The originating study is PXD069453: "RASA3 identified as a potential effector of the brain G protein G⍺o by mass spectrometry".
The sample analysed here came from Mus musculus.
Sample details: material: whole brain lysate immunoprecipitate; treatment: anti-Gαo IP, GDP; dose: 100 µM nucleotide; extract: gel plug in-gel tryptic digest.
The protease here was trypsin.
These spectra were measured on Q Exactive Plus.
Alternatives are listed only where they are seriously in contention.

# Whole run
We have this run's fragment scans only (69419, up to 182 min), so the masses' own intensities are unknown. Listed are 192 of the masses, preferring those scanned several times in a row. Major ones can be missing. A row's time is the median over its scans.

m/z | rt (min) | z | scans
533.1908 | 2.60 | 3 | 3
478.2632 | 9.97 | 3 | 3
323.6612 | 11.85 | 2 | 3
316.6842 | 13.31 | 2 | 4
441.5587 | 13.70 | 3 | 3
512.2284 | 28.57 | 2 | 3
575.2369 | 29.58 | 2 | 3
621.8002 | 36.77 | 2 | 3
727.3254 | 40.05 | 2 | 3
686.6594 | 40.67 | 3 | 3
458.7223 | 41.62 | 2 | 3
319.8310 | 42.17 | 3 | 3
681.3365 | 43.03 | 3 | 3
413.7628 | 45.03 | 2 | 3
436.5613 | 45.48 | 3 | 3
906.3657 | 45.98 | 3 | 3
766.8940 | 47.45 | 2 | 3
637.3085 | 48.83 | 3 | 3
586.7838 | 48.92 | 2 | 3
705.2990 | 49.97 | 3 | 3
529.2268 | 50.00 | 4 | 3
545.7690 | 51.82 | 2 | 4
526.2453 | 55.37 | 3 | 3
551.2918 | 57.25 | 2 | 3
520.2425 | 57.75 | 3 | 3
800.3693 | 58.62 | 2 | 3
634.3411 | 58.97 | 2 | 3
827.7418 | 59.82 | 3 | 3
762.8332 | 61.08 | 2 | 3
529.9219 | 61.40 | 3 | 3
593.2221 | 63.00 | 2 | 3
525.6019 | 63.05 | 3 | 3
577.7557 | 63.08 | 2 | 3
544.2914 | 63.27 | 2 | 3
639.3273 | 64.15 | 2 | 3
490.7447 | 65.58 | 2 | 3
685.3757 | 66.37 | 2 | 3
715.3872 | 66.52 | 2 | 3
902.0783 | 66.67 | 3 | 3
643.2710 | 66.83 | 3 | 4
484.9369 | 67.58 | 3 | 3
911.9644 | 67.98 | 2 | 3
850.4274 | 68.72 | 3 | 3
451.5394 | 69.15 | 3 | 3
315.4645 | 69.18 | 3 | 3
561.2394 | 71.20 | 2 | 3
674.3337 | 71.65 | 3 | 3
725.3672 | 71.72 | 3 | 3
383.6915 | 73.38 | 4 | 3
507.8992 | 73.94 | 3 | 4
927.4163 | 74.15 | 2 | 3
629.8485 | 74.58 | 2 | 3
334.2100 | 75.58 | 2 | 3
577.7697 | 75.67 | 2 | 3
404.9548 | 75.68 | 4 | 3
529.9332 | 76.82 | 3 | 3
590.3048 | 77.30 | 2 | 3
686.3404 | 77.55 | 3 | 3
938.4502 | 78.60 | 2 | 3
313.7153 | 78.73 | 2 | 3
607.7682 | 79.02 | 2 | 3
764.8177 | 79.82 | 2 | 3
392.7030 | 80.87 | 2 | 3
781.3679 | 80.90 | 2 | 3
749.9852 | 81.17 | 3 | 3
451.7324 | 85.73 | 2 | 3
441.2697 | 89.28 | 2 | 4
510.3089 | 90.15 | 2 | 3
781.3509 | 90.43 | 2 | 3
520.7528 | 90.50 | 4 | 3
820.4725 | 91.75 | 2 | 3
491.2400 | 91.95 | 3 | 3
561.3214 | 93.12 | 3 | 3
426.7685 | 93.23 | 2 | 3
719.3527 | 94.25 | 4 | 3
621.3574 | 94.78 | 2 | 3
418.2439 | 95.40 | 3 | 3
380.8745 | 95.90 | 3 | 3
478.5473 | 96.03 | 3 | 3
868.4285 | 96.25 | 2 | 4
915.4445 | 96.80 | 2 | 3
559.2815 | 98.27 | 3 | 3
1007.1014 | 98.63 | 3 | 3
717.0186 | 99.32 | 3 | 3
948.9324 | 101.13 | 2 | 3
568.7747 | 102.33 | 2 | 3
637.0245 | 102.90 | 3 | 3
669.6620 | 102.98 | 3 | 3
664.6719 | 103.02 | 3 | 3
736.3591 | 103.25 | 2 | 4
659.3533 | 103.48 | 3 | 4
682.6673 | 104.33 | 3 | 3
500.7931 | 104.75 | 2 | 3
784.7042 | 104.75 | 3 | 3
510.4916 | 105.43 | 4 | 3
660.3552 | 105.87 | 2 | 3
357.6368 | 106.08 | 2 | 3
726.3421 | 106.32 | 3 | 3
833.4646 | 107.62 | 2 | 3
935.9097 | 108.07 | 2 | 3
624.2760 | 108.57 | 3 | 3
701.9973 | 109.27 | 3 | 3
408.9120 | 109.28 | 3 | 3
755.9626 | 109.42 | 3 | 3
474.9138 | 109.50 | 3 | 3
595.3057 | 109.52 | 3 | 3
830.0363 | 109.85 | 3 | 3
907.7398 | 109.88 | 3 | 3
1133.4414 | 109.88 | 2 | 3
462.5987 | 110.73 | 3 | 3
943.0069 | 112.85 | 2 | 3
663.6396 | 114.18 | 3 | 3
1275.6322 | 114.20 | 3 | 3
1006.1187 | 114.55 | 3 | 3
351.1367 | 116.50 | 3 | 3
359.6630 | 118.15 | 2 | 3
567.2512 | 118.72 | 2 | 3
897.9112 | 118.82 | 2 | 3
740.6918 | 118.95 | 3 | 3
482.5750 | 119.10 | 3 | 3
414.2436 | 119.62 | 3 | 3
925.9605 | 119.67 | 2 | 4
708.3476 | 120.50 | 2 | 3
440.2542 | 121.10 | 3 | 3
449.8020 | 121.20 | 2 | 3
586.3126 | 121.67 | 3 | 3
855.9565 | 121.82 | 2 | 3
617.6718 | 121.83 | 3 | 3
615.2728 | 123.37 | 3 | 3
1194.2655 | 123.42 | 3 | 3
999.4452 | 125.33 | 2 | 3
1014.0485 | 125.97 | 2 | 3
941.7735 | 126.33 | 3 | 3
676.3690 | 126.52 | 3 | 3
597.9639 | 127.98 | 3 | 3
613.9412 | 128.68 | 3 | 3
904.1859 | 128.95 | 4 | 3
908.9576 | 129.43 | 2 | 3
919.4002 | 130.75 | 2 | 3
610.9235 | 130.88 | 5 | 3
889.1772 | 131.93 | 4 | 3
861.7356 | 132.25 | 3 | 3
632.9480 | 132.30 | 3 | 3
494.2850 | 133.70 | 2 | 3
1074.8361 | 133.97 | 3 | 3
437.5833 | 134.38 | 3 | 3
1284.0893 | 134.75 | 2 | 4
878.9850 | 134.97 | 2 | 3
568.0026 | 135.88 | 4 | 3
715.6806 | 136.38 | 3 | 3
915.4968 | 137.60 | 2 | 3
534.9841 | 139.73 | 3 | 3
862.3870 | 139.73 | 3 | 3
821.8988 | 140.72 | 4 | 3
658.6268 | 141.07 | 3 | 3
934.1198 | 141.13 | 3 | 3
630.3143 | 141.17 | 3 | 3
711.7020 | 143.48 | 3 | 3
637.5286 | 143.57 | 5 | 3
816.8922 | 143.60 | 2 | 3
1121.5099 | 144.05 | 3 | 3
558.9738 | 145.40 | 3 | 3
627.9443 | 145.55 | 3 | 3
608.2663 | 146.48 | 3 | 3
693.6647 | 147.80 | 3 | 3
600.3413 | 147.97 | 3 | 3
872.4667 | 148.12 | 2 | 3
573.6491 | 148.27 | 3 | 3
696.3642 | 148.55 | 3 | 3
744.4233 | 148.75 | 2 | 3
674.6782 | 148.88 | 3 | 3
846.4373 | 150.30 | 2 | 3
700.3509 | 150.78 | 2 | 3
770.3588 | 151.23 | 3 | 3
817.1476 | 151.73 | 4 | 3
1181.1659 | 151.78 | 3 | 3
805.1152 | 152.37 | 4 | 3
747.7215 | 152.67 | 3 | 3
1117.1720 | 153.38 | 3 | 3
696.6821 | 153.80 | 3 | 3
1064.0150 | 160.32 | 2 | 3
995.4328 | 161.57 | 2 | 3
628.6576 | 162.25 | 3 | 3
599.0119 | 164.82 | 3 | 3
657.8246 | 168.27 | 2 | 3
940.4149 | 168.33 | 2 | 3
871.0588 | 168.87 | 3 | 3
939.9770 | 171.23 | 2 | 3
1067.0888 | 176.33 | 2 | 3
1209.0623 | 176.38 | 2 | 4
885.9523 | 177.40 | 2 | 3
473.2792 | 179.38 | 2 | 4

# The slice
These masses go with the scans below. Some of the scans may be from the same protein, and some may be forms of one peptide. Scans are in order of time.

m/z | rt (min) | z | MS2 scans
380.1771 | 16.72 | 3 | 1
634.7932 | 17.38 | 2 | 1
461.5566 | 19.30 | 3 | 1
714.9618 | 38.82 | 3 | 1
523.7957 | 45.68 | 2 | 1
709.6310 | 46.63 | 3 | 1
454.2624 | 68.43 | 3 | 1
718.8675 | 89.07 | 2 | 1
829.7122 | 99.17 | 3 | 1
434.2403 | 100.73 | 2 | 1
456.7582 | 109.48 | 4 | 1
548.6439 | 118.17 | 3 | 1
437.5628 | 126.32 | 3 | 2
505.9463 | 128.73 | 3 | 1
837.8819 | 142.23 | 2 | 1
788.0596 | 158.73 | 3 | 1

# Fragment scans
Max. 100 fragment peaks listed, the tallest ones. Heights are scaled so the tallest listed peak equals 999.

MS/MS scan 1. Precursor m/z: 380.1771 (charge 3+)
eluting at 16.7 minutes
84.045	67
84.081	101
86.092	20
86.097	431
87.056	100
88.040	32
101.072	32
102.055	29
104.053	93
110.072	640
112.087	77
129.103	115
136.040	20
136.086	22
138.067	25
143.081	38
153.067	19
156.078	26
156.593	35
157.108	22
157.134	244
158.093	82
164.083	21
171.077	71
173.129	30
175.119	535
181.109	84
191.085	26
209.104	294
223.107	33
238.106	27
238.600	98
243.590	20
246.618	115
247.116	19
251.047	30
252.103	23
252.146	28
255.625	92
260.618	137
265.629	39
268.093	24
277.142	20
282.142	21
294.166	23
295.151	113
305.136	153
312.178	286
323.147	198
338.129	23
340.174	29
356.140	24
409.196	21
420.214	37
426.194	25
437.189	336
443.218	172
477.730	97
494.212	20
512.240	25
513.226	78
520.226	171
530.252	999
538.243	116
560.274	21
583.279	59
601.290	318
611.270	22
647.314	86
Assignments: {"175.119": "y1 +R", "312.178": "y2 +H", "156.593": "y2^2", "443.218": "y3 +M", "530.252": "y4 +S", "265.629": "y4^2", "601.290": "y5 +A", "209.104": "b2 +HA", "323.147": "b3 +N", "437.189": "b4 +N", "538.243": "b5 +T", "157.108": "y1-18", "158.093": "y1-17", "294.166": "y2-18", "426.194": "y3-17", "512.240": "y4-18", "513.226": "y4-17", "583.279": "y5-18", "520.226": "b5-18", "260.618": "b5-18^2", "181.109": "a2", "295.151": "a3", "409.196": "a4", "338.129": "int(SMH-18)", "356.140": "int(SMH)", "87.056": "imm. N", "104.053": "imm. M", "110.072": "imm. H", "112.087": "imm. R-17"}
Leading candidate: HANNTASMHR
Probability correct: 0.99
Other candidates: -
From: Cannabinoid receptor 1 (Cnr1, P47746)

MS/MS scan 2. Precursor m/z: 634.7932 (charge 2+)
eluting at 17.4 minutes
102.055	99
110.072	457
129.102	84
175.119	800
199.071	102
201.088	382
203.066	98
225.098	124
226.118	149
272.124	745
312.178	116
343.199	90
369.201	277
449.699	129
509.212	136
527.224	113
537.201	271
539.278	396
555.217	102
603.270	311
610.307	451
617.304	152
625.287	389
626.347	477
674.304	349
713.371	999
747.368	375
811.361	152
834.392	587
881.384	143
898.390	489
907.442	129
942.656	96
Assignments: {"175.119": "y1 +R", "312.178": "y2 +H", "603.270": "y5 +GSM(ox)", "674.304": "y6 +A", "811.361": "y7 +H", "898.390": "y8 +S", "449.699": "y8^2", "201.088": "b2 +EA", "272.124": "b3 +A", "610.307": "y6-64", "747.368": "y7-64", "834.392": "y8-64", "102.055": "a1", "225.098": "int(SH)", "110.072": "imm. H"}
Leading candidate: EAAVSHAGSM(ox)HR
Probability correct: 0.99
Other candidates: -
From: Nck-associated protein 1 (Nckap1, P28660)

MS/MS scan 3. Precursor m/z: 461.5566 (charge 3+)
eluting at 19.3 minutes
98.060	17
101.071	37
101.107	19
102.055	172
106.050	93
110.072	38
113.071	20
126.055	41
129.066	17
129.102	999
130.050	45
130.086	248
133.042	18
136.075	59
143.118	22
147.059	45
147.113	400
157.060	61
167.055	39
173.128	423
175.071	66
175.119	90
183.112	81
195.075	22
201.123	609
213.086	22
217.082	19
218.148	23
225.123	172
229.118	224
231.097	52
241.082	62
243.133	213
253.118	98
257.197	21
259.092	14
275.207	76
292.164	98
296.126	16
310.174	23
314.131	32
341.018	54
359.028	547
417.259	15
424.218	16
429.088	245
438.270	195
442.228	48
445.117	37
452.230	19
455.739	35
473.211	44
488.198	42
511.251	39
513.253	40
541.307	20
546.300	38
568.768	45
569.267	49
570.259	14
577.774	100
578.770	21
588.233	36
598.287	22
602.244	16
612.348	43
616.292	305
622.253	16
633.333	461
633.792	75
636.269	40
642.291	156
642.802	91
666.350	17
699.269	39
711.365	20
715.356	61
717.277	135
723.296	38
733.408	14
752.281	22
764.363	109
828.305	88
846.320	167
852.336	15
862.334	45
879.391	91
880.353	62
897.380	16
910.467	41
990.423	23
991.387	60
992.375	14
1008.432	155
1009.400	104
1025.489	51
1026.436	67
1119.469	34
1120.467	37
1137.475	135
Assignments: {"147.113": "y1 +K", "275.207": "y2 +K", "438.270": "y3 +Y", "910.467": "y7", "455.739": "y7^2", "1025.489": "y8 +D", "513.253": "y8^2", "577.774": "y9^2 +E", "642.291": "y10^2 +E", "229.118": "b2 +VE", "129.102": "y1-18", "130.086": "y1-17", "257.197": "y2-18", "568.768": "y9-18^2", "569.267": "y9-17^2", "201.123": "a2", "473.211": "int(DSNR)", "101.107": "imm. K", "102.055": "imm. E", "136.075": "imm. Y"}
Leading candidate: VEEDSNRDYKK
Probability correct: 0.99
Other candidates: -
From: Protein phosphatase 1 regulatory subunit 12B (Ppp1r12b, Q8BG95)

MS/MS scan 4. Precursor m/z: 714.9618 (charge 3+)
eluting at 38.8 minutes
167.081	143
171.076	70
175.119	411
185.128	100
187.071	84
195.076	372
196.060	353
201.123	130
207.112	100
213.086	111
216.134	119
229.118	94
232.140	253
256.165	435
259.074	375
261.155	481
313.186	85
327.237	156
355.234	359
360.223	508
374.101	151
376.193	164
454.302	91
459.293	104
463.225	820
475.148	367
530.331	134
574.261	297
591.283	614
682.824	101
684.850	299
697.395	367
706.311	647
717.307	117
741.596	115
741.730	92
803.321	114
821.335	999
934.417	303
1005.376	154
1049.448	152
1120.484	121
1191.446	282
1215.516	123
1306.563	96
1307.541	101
Assignments: {"175.119": "y1 +R", "376.193": "y3 +SN", "463.225": "y4 +S", "591.283": "y5 +Q", "706.311": "y6 +D", "821.335": "y7 +D", "934.417": "y8 +L", "1049.448": "y9 +D", "1120.484": "y10 +A", "574.261": "y5-17", "803.321": "y7-18", "213.086": "b2-64", "259.074": "b2-18", "374.101": "b3-18", "475.148": "b4-18", "1005.376": "b9-18", "1191.446": "b11-18", "187.071": "int(GE)", "201.123": "int(DL-28)", "229.118": "int(DL)"}
Leading candidate: EM(ox)DTSEKGEADLDDQSSNR
Probability correct: 0.99
Other candidates: -
From: Protein phosphatase 1 regulatory subunit 12B (Ppp1r12b, Q8BG95)

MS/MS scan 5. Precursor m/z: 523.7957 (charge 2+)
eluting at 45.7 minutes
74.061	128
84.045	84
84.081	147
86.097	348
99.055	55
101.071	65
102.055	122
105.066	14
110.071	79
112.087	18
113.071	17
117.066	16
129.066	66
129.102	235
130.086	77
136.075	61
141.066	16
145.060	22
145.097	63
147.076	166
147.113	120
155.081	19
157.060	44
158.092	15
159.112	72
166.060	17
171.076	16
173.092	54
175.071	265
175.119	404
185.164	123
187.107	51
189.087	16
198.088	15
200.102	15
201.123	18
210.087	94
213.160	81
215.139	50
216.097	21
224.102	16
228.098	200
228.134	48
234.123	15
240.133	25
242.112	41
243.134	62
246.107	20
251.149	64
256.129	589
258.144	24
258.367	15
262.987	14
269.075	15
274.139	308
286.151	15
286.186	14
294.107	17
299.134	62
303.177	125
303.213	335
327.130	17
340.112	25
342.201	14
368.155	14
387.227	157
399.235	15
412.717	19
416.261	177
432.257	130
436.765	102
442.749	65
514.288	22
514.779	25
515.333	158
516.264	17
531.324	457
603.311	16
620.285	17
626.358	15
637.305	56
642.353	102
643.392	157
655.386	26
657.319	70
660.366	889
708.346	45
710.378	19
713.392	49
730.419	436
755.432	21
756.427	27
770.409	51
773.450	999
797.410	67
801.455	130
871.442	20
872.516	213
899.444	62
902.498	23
Assignments: {"175.119": "y1 +R", "303.213": "y2 +K", "432.257": "y3 +E", "531.324": "y4 +V", "660.366": "y5 +E", "773.450": "y6 +L", "872.516": "y7 +V", "436.765": "y7^2", "175.071": "b2 +SS", "274.139": "b3 +V", "387.227": "b4 +L", "516.264": "b5 +E", "158.092": "y1-17", "286.186": "y2-17", "642.353": "y5-18", "755.432": "y6-18", "756.427": "y6-17", "157.060": "b2-18", "256.129": "b3-18", "147.076": "a2", "159.112": "int(SV-28)", "185.164": "int(VL-28)", "187.107": "int(SV)", "213.160": "int(VL)", "215.139": "int(LE-28)", "240.133": "int(EK-18)", "243.134": "int(LE)", "258.144": "int(EK)", "342.201": "int(VLE)", "84.045": "imm. E-18", "84.081": "imm. K-17", "86.097": "imm. L/I", "102.055": "imm. E", "112.087": "imm. R-17"}
Leading candidate: SSVLEVEKR
Probability correct: 0.99
Other candidates: -
From: Protein phosphatase 1 regulatory subunit 12B (Ppp1r12b, Q8BG95)
Another precursor seems to contribute: GSTASQVLQR, charge 2, m/z 523.78; its peaks: b2 145.060, b3 246.107, y2 303.177, y3 416.261, y4 515.333, y5 643.392, y6 730.419, y7 801.455, y8 902.498

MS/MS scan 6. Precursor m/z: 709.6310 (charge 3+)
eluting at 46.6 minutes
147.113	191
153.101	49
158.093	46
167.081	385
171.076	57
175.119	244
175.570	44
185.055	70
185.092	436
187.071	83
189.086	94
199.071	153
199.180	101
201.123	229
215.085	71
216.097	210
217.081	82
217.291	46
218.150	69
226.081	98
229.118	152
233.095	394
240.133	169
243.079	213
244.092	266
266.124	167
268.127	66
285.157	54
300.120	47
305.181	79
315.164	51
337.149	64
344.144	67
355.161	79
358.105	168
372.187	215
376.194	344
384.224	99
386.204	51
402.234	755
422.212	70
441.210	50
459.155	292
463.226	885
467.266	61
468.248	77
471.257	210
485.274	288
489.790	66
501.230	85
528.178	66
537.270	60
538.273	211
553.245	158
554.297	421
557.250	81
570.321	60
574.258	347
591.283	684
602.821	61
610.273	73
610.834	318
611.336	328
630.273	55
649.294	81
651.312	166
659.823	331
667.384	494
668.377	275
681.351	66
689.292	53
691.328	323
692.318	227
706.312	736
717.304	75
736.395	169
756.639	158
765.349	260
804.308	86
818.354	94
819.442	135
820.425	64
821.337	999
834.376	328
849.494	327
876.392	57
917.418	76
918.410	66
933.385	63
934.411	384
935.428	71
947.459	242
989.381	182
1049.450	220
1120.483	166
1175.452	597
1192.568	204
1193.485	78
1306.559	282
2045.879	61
Against scan 4, this peptide measures about 15.99 Da lighter. Recurring here: scan 4's y1, y3, y4, y5, y6, y8, y9 and y10.
Assignments: {"175.119": "y1 +R", "376.194": "y3 +SN", "463.226": "y4 +S", "591.283": "y5 +Q", "706.312": "y6 +D", "934.411": "y8 +LD", "1049.450": "y9 +D", "1120.483": "y10 +A", "876.392": "y16^2", "821.337": "b7", "1306.559": "b12", "158.093": "y1-17", "574.258": "y5-17", "689.292": "y6-17", "243.079": "b2-18", "358.105": "b3-18", "459.155": "b4-18", "804.308": "b7-17", "989.381": "b9-18", "1175.452": "b11-18", "233.095": "a2", "315.164": "int(EKG)", "344.144": "int(DLD)", "386.204": "int(KGEA)"}
Leading candidate: EMDTSEKGEADLDDQSSNR
Probability correct: 0.99
Other candidates: -
From: Protein phosphatase 1 regulatory subunit 12B (Ppp1r12b, Q8BG95)

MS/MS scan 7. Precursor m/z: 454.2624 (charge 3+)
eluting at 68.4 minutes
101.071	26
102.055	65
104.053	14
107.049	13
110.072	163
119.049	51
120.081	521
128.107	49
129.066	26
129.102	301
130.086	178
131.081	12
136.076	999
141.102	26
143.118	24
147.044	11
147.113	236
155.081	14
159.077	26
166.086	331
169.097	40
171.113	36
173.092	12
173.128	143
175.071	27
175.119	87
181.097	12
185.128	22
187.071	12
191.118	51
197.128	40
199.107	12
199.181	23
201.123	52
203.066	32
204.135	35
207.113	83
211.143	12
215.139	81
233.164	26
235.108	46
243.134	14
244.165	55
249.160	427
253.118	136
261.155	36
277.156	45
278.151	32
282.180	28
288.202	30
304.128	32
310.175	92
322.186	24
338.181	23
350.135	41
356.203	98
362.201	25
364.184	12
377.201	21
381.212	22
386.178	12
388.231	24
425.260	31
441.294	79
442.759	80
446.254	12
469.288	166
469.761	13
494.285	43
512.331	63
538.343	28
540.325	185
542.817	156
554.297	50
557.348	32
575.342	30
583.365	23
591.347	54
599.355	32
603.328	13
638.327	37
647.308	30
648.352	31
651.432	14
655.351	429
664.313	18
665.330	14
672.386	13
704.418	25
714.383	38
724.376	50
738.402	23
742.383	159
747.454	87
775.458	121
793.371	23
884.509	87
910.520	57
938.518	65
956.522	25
Assignments: {"147.113": "y1 +K", "310.175": "y2 +Y", "381.212": "y3 +A", "591.347": "y5 +PL", "747.454": "y6 +R", "884.509": "y7 +H", "442.759": "y7^2", "542.817": "y9^2 +SI", "599.355": "y10^2 +I", "277.156": "b2 +YI", "364.184": "b3 +S", "129.102": "y1-18", "130.086": "y1-17", "377.201": "b6-17^2", "249.160": "a2", "282.180": "int(PLA)", "338.181": "int(SIH)", "494.285": "int(SIHR)", "110.072": "imm. H", "136.076": "imm. Y"}
Leading candidate: YISIHRPLAYK
Probability correct: 0.99
Other candidates: -
From: Cannabinoid receptor 1 (Cnr1, P47746)

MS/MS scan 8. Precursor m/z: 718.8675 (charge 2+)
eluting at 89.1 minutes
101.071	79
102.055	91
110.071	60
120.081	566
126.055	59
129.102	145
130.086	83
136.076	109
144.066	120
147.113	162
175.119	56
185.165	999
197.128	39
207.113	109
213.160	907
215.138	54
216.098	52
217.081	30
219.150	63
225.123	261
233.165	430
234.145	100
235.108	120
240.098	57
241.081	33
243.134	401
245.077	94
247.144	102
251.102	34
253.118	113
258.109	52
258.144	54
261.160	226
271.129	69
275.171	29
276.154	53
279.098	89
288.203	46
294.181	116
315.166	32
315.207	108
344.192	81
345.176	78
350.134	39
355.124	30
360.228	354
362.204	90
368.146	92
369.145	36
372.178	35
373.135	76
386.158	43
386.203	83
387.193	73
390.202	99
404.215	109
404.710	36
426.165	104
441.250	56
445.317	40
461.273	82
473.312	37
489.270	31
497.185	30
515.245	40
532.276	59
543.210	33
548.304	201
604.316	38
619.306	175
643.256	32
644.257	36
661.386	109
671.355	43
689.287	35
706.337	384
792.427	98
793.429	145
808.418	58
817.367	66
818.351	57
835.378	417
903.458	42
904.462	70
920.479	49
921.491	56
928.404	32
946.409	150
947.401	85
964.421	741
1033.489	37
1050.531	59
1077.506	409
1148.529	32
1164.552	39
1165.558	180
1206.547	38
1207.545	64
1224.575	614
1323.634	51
Assignments: {"147.113": "y1 +K", "276.154": "y2 +E", "404.215": "y3 +Q", "532.276": "y4 +Q", "619.306": "y5 +S", "706.337": "y6 +S", "835.378": "y7 +E", "964.421": "y8 +E", "1077.506": "y9 +L", "1224.575": "y10 +F", "1323.634": "y11 +V", "213.160": "b2 +IV", "360.228": "b3 +F", "473.312": "b4 +L", "129.102": "y1-18", "130.086": "y1-17", "258.144": "y2-18", "386.203": "y3-18", "515.245": "y4-17", "817.367": "y7-18", "818.351": "y7-17", "946.409": "y8-18", "947.401": "y8-17", "1207.545": "y10-17", "185.165": "a2", "445.317": "a4", "215.138": "int(LE-28)", "216.098": "int(SQ)", "217.081": "int(ES)", "219.150": "int(VF-28)", "225.123": "int(LE-18)", "233.165": "int(FL-28)", "240.098": "int(QE-18)", "243.134": "int(LE)", "247.144": "int(VF)", "258.109": "int(QE)", "261.160": "int(FL)", "372.178": "int(LEE)", "390.202": "int(FLE)", "489.270": "int(VFLE)", "101.071": "imm. Q", "102.055": "imm. E", "120.081": "imm. F"}
Leading candidate: IVFLEESSQQEK
Probability correct: 0.99
Other candidates: -
From: Guanine deaminase (Gda, Q9R111)

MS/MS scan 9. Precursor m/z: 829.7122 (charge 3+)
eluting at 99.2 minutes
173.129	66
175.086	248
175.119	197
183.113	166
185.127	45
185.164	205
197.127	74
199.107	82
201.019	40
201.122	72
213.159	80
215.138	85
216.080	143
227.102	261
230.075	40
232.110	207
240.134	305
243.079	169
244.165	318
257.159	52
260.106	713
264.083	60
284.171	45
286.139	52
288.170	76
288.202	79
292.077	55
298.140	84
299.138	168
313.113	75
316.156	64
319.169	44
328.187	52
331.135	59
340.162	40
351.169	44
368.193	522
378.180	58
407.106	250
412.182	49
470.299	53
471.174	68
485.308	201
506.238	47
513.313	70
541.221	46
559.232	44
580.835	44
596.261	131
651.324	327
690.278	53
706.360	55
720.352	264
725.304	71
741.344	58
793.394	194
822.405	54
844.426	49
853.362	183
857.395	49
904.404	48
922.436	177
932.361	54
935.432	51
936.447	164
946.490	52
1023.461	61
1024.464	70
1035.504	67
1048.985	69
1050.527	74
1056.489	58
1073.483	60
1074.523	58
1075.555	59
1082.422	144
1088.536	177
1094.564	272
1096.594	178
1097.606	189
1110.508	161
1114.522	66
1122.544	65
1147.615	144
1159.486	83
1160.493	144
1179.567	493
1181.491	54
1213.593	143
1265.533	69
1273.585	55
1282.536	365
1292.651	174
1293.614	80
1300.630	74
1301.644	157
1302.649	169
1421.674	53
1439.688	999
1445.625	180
Assignments: {"793.394": "y7", "922.436": "y8 +E", "1050.527": "y9 +K", "1213.593": "y10 +Y", "1439.688": "y12 +PE", "720.352": "y12^2", "1048.985": "y18^2", "1114.522": "y19^2 +M", "260.106": "b2 +VC(cam)", "1421.674": "y12-18", "232.110": "a2", "407.106": "int(C(cam)MD)"}
Leading candidate: VC(cam)MDLNDTVPEYKETTEESVK
Probability correct: 0.90
Other candidates: -
From: Guanine deaminase (Gda, Q9R111)

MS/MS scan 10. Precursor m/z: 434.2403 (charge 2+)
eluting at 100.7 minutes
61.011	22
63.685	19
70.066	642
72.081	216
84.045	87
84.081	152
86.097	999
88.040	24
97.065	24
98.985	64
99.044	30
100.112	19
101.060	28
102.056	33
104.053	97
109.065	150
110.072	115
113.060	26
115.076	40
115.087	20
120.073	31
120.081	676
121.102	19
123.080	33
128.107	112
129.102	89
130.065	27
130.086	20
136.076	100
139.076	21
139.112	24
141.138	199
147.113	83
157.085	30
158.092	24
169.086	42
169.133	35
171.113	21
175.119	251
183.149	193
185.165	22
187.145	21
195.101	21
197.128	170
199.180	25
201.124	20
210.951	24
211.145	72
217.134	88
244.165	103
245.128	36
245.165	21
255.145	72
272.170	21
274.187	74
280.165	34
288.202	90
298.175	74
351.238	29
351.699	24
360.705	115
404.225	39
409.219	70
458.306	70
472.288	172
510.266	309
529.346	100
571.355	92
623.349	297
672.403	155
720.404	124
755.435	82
Assignments: {"175.119": "y1 +R", "409.219": "y3 +SF", "510.266": "y4 +T", "623.349": "y5 +L", "720.404": "y6 +P", "360.705": "y6^2", "245.128": "b2 +FP", "158.092": "y1-17", "351.699": "y6-18^2", "217.134": "a2", "183.149": "int(PL-28)", "211.145": "int(PL)", "70.066": "imm. P", "86.097": "imm. L/I", "120.081": "imm. F"}
Leading candidate: FPLTSFR
Probability correct: 0.98
Other candidates: -
From: Cannabinoid receptor 1 (Cnr1, P47746)

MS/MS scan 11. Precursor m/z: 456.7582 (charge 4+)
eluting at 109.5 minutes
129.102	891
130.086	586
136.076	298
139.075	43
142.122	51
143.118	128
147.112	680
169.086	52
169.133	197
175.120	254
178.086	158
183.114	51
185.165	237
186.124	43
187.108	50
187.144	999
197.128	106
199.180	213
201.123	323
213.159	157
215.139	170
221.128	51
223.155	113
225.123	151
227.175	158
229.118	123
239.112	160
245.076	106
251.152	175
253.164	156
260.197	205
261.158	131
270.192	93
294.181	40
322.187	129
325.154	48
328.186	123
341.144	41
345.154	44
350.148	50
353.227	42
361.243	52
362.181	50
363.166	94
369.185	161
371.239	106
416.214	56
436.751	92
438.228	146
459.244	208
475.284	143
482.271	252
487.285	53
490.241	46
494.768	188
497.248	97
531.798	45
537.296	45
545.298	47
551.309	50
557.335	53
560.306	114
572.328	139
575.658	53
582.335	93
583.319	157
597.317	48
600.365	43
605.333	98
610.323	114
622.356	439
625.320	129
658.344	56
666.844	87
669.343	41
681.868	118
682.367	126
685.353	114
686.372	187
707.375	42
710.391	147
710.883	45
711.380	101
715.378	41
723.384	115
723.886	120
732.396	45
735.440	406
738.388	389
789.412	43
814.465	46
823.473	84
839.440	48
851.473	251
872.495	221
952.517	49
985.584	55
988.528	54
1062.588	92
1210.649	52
Assignments: {"147.112": "y1 +K", "260.197": "y2 +L", "361.243": "y3 +T", "475.284": "y4 +N", "622.356": "y5 +F", "735.440": "y6 +I", "872.495": "y7 +H", "436.751": "y7^2", "985.584": "y8 +L", "557.335": "y9^2 +Q", "537.296": "y13^3", "215.139": "b2 +TL", "371.239": "b3 +R", "186.124": "b3^2", "583.319": "b5 +PD", "711.380": "b6 +Q", "839.440": "b7 +Q", "952.517": "b8 +L", "545.298": "b9^2 +H", "732.396": "b12^2 +IFN", "129.102": "y1-18", "130.086": "y1-17", "605.333": "y5-17", "197.128": "b2-18", "353.227": "b3-18", "666.844": "b11-17^2", "723.384": "b12-18^2", "723.886": "b12-17^2", "187.144": "a2", "341.144": "int(PDQ)", "345.154": "int(FNT-18)", "363.166": "int(FNT)", "369.185": "int(RPD)", "482.271": "int(LRPD)", "497.248": "int(RPDQ)"}
Leading candidate: TLRPDQQLHIFNTLK
Probability correct: 0.99
Other candidates: -
From: Phosphatidate cytidylyltransferase 2 (Cds2, Q99L43)

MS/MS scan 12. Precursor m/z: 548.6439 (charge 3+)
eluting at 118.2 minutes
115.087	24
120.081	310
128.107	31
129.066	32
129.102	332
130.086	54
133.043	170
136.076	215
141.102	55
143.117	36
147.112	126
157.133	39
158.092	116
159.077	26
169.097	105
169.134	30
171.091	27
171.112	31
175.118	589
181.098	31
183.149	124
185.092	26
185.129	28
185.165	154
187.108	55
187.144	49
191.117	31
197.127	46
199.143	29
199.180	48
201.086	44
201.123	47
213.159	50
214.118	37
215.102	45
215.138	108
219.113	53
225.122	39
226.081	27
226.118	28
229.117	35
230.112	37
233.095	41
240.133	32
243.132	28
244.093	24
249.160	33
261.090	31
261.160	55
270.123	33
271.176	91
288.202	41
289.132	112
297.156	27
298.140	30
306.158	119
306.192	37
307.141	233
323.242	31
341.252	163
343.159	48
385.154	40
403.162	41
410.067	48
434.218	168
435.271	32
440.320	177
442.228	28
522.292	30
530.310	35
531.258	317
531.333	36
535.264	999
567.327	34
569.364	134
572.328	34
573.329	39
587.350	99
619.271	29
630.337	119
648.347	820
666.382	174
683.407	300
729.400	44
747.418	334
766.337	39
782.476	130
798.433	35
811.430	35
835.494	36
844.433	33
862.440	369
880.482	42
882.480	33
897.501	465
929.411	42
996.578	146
Assignments: {"175.118": "y1 +R", "306.158": "y2 +M", "434.218": "y3 +Q", "535.264": "y4 +T", "648.347": "y5 +L", "747.418": "y6 +V", "862.440": "y7 +D", "341.252": "b3 +KLV", "440.320": "b4 +V", "569.364": "b5 +E", "683.407": "b6 +N", "782.476": "b7 +V", "897.501": "b8 +D", "996.578": "b9 +V", "158.092": "y1-17", "289.132": "y2-17", "630.337": "y5-18", "729.400": "y6-18", "844.433": "y7-18", "323.242": "b3-18", "666.382": "b6-17", "880.482": "b8-17", "185.165": "int(LV-28)", "187.108": "int(VD-28)", "187.144": "int(LT-28)", "197.127": "int(LT-18)", "199.143": "int(VV)", "201.123": "int(VE-28)", "213.159": "int(LV)", "214.118": "int(NV)", "215.102": "int(VD)", "215.138": "int(LT)", "226.081": "int(EN-18)", "229.117": "int(VE)", "230.112": "int(TQ)", "244.093": "int(EN)", "343.159": "int(VEN)", "442.228": "int(VVEN)"}
Leading candidate: KLVVENVDVLTQMR
Probability correct: 0.99
Other candidates: -
From: Nck-associated protein 1 (Nckap1, P28660)

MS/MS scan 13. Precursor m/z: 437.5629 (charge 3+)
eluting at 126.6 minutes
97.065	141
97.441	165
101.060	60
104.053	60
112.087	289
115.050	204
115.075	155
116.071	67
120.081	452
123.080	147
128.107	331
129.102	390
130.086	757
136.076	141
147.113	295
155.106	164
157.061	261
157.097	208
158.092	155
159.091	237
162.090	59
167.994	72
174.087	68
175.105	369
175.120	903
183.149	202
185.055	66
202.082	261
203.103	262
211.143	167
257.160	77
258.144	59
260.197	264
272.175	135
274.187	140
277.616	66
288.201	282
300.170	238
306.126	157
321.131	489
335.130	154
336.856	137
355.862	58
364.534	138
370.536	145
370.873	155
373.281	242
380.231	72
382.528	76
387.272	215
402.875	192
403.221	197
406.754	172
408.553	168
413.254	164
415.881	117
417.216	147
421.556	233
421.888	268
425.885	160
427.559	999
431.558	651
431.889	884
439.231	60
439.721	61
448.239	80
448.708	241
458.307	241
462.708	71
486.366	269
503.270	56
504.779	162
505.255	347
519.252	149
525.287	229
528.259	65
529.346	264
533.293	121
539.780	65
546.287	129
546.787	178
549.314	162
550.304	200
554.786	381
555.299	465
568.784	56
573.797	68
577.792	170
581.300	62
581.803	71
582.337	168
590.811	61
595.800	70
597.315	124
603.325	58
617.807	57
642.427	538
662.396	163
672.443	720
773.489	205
Assignments: {"175.120": "y1 +R", "288.201": "y2 +L", "387.272": "y3 +V", "448.239": "y7^2", "504.779": "y8^2 +L", "336.856": "y8^3", "555.299": "y9^2 +T", "370.536": "y9^3", "202.082": "b2 +NS", "158.092": "y1-17", "439.231": "y7-18^2", "439.721": "y7-17^2", "546.787": "y9-17^2", "185.055": "b2-17", "174.087": "a2", "431.558": "parent-18^3", "431.889": "parent-17^3", "104.053": "imm. M", "112.087": "imm. R-17", "120.081": "imm. F", "370.873": "y9^3 iso1"}
Leading candidate: NSTLMTEFVLR
Probability correct: 0.98
Other candidates: -
From: Olfactory receptor (Or5ac22, E9Q8M0)

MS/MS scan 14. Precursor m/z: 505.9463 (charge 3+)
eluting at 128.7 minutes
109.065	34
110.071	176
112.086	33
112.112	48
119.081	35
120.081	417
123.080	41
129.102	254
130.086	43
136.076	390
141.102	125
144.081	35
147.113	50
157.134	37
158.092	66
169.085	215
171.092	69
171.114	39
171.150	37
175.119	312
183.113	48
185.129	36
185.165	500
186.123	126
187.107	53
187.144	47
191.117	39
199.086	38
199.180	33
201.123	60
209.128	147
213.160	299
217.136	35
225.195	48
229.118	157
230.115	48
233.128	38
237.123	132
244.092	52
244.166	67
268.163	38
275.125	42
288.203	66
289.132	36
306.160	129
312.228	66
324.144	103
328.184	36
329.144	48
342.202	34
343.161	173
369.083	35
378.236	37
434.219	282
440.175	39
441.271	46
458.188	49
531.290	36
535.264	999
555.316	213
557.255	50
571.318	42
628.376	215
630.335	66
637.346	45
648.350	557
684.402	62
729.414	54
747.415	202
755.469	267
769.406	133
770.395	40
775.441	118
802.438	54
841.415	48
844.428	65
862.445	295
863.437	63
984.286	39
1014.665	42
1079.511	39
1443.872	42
Relative to scan 12, this peptide measures about 128.09 Da lighter. Recurring here: that scan's y1, y2, y3, y4, y5, y6 and y7. Shifted by that mass: that scan's b3 to 213.160 (b2 here), b4 to 312.228 (b3 here), b5 to 441.271 (b4 here), b6 to 555.316 (b5 here), b8 to 769.406 (b7 here).
Assignments: {"175.119": "y1 +R", "306.160": "y2 +M", "434.219": "y3 +Q", "535.264": "y4 +T", "648.350": "y5 +L", "747.415": "y6 +V", "862.445": "y7 +D", "213.160": "b2 +LV", "312.228": "b3 +V", "441.271": "b4 +E", "555.316": "b5 +N", "769.406": "b7 +VD", "158.092": "y1-17", "289.132": "y2-17", "630.335": "y5-18", "729.414": "y6-18", "844.428": "y7-18", "185.165": "a2", "201.123": "int(VE-28)", "229.118": "int(VE)", "230.115": "int(TQ)", "244.092": "int(EN)", "328.184": "int(VVE)", "329.144": "int(NVD)", "343.161": "int(VEN)", "458.188": "int(ENVD)", "112.086": "imm. R-17"}
Leading candidate: LVVENVDVLTQMR
Probability correct: 0.99
Other candidates: -
From: Nck-associated protein 1 (Nckap1, P28660)

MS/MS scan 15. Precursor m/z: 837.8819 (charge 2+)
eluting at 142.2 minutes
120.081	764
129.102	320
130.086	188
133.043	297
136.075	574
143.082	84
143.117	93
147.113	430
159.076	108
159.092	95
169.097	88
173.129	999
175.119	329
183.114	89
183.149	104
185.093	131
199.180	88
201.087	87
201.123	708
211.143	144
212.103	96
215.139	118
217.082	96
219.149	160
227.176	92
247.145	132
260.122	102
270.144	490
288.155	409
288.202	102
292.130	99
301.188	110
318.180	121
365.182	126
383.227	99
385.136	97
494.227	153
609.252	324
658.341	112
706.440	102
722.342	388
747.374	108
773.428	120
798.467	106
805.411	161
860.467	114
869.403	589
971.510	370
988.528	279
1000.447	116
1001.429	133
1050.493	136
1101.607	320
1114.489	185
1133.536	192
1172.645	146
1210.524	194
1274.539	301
Assignments: {"147.113": "y1 +K", "365.182": "y3 +M(ox)A", "494.227": "y4 +E", "609.252": "y5 +D", "722.342": "y6 +L", "869.403": "y7 +F", "1000.447": "y8 +M", "1114.489": "y9 +N", "201.123": "b2 +SL", "288.155": "b3 +S", "129.102": "y1-18", "130.086": "y1-17", "301.188": "y3-64", "658.341": "y6-64", "805.411": "y7-64", "1050.493": "y9-64", "1210.524": "y10-64", "183.114": "b2-18", "270.144": "b3-18", "383.227": "b4-18", "173.129": "a2", "120.081": "imm. F", "133.043": "imm. C(cam)"}
Leading candidate: SLSLC(cam)NMFLDEM(ox)AK
Probability correct: 0.99
Other candidates: -
From: Nck-associated protein 1 (Nckap1, P28660)

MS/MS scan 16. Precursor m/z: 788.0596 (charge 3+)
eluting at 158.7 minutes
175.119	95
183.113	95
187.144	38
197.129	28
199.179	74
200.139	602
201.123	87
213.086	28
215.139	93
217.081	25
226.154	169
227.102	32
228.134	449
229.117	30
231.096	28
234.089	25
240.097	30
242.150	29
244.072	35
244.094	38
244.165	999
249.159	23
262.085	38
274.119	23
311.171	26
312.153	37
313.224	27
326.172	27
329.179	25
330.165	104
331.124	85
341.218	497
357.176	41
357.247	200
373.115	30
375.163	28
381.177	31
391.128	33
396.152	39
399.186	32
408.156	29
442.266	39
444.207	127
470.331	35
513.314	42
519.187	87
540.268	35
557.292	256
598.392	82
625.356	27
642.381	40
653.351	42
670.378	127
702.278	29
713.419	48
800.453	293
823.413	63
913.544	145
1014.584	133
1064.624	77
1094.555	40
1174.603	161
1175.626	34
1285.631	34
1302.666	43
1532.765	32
Assignments: {"244.165": "y2 +PK", "357.247": "y3 +L", "470.331": "y4 +L", "598.392": "y5 +Q", "713.419": "y6 +D", "800.453": "y7 +S", "913.544": "y8 +L", "1014.584": "y9 +T", "1174.603": "y10 +C(cam)", "1302.666": "y11 +Q", "1532.765": "y13 +TE", "228.134": "b2 +NL", "341.218": "b3 +I", "442.266": "b4 +T", "557.292": "b5 +D", "670.378": "b6 +I", "226.154": "y2-18", "1285.631": "y11-17", "540.268": "b5-17", "653.351": "b6-17", "200.139": "a2", "313.224": "a3", "642.381": "a6", "183.113": "int(LS-18)", "187.144": "int(IT-28)", "197.129": "int(IT-18)", "201.123": "int(LS)", "213.086": "int(TE-18)", "215.139": "int(IT)", "217.081": "int(TD)", "229.117": "int(DI)", "231.096": "int(TE)", "234.089": "int(C(cam)T-28)", "242.150": "int(QL)", "244.094": "int(DQ)", "262.085": "int(C(cam)T)", "274.119": "int(IC(cam))", "312.153": "int(ITD-18)", "330.165": "int(ITD)", "331.124": "int(SDQ)", "357.176": "int(DQL)", "373.115": "int(C(cam)TE-18)", "391.128": "int(C(cam)TE)", "444.207": "int(LSDQ)", "519.187": "int(C(cam)TEQ)"}
Leading candidate: NLITDIC(cam)TEQC(cam)TLSDQLLPK
Probability correct: 0.99
Other candidates: -
From: Nck-associated protein 1 (Nckap1, P28660)

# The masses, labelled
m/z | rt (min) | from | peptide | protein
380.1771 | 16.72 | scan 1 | HANNTASMHR | Cnr1
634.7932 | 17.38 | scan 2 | EAAVSHAGSM(ox)HR | Nckap1
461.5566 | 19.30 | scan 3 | VEEDSNRDYKK | Ppp1r12b
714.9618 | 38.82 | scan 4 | EM(ox)DTSEKGEADLDDQSSNR | Ppp1r12b
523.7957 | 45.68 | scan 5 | SSVLEVEKR | Ppp1r12b
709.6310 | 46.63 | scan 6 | EMDTSEKGEADLDDQSSNR | Ppp1r12b
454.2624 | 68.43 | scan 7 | YISIHRPLAYK | Cnr1
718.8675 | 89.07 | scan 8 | IVFLEESSQQEK | Gda
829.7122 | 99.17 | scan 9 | VC(cam)MDLNDTVPEYKETTEESVK | Gda
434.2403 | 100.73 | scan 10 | FPLTSFR | Cnr1
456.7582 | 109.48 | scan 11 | TLRPDQQLHIFNTLK | Cds2
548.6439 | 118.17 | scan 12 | KLVVENVDVLTQMR | Nckap1
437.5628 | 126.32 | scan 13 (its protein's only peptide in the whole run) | NSTLMTEFVLR | Or5ac22 (rests on one peptide)
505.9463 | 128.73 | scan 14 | LVVENVDVLTQMR | Nckap1
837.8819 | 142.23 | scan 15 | SLSLC(cam)NMFLDEM(ox)AK | Nckap1
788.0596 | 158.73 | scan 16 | NLITDIC(cam)TEQC(cam)TLSDQLLPK | Nckap1

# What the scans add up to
- Scans 1, 7 and 10: 3 peptides of Cannabinoid receptor 1 (Cnr1, P47746). These scans cover residues 48-54, 216-226 and 436-445 of its 473 residues.
- Scans 2, 12, 14, 15 and 16: 5 peptides of Nck-associated protein 1 (Nckap1, P28660). These scans cover residues 329-340, 595-608, 612-631 and 868-881 of its 1128 residues.
- Scans 3, 4, 5 and 6: 3 peptides of Protein phosphatase 1 regulatory subunit 12B (Ppp1r12b, Q8BG95). These scans cover residues 768-786, 868-878 and 923-931 of its 976 residues.
- Scans 8 and 9: 2 peptides of Guanine deaminase (Gda, Q9R111). These scans cover residues 42-53 and 169-189 of its 454 residues.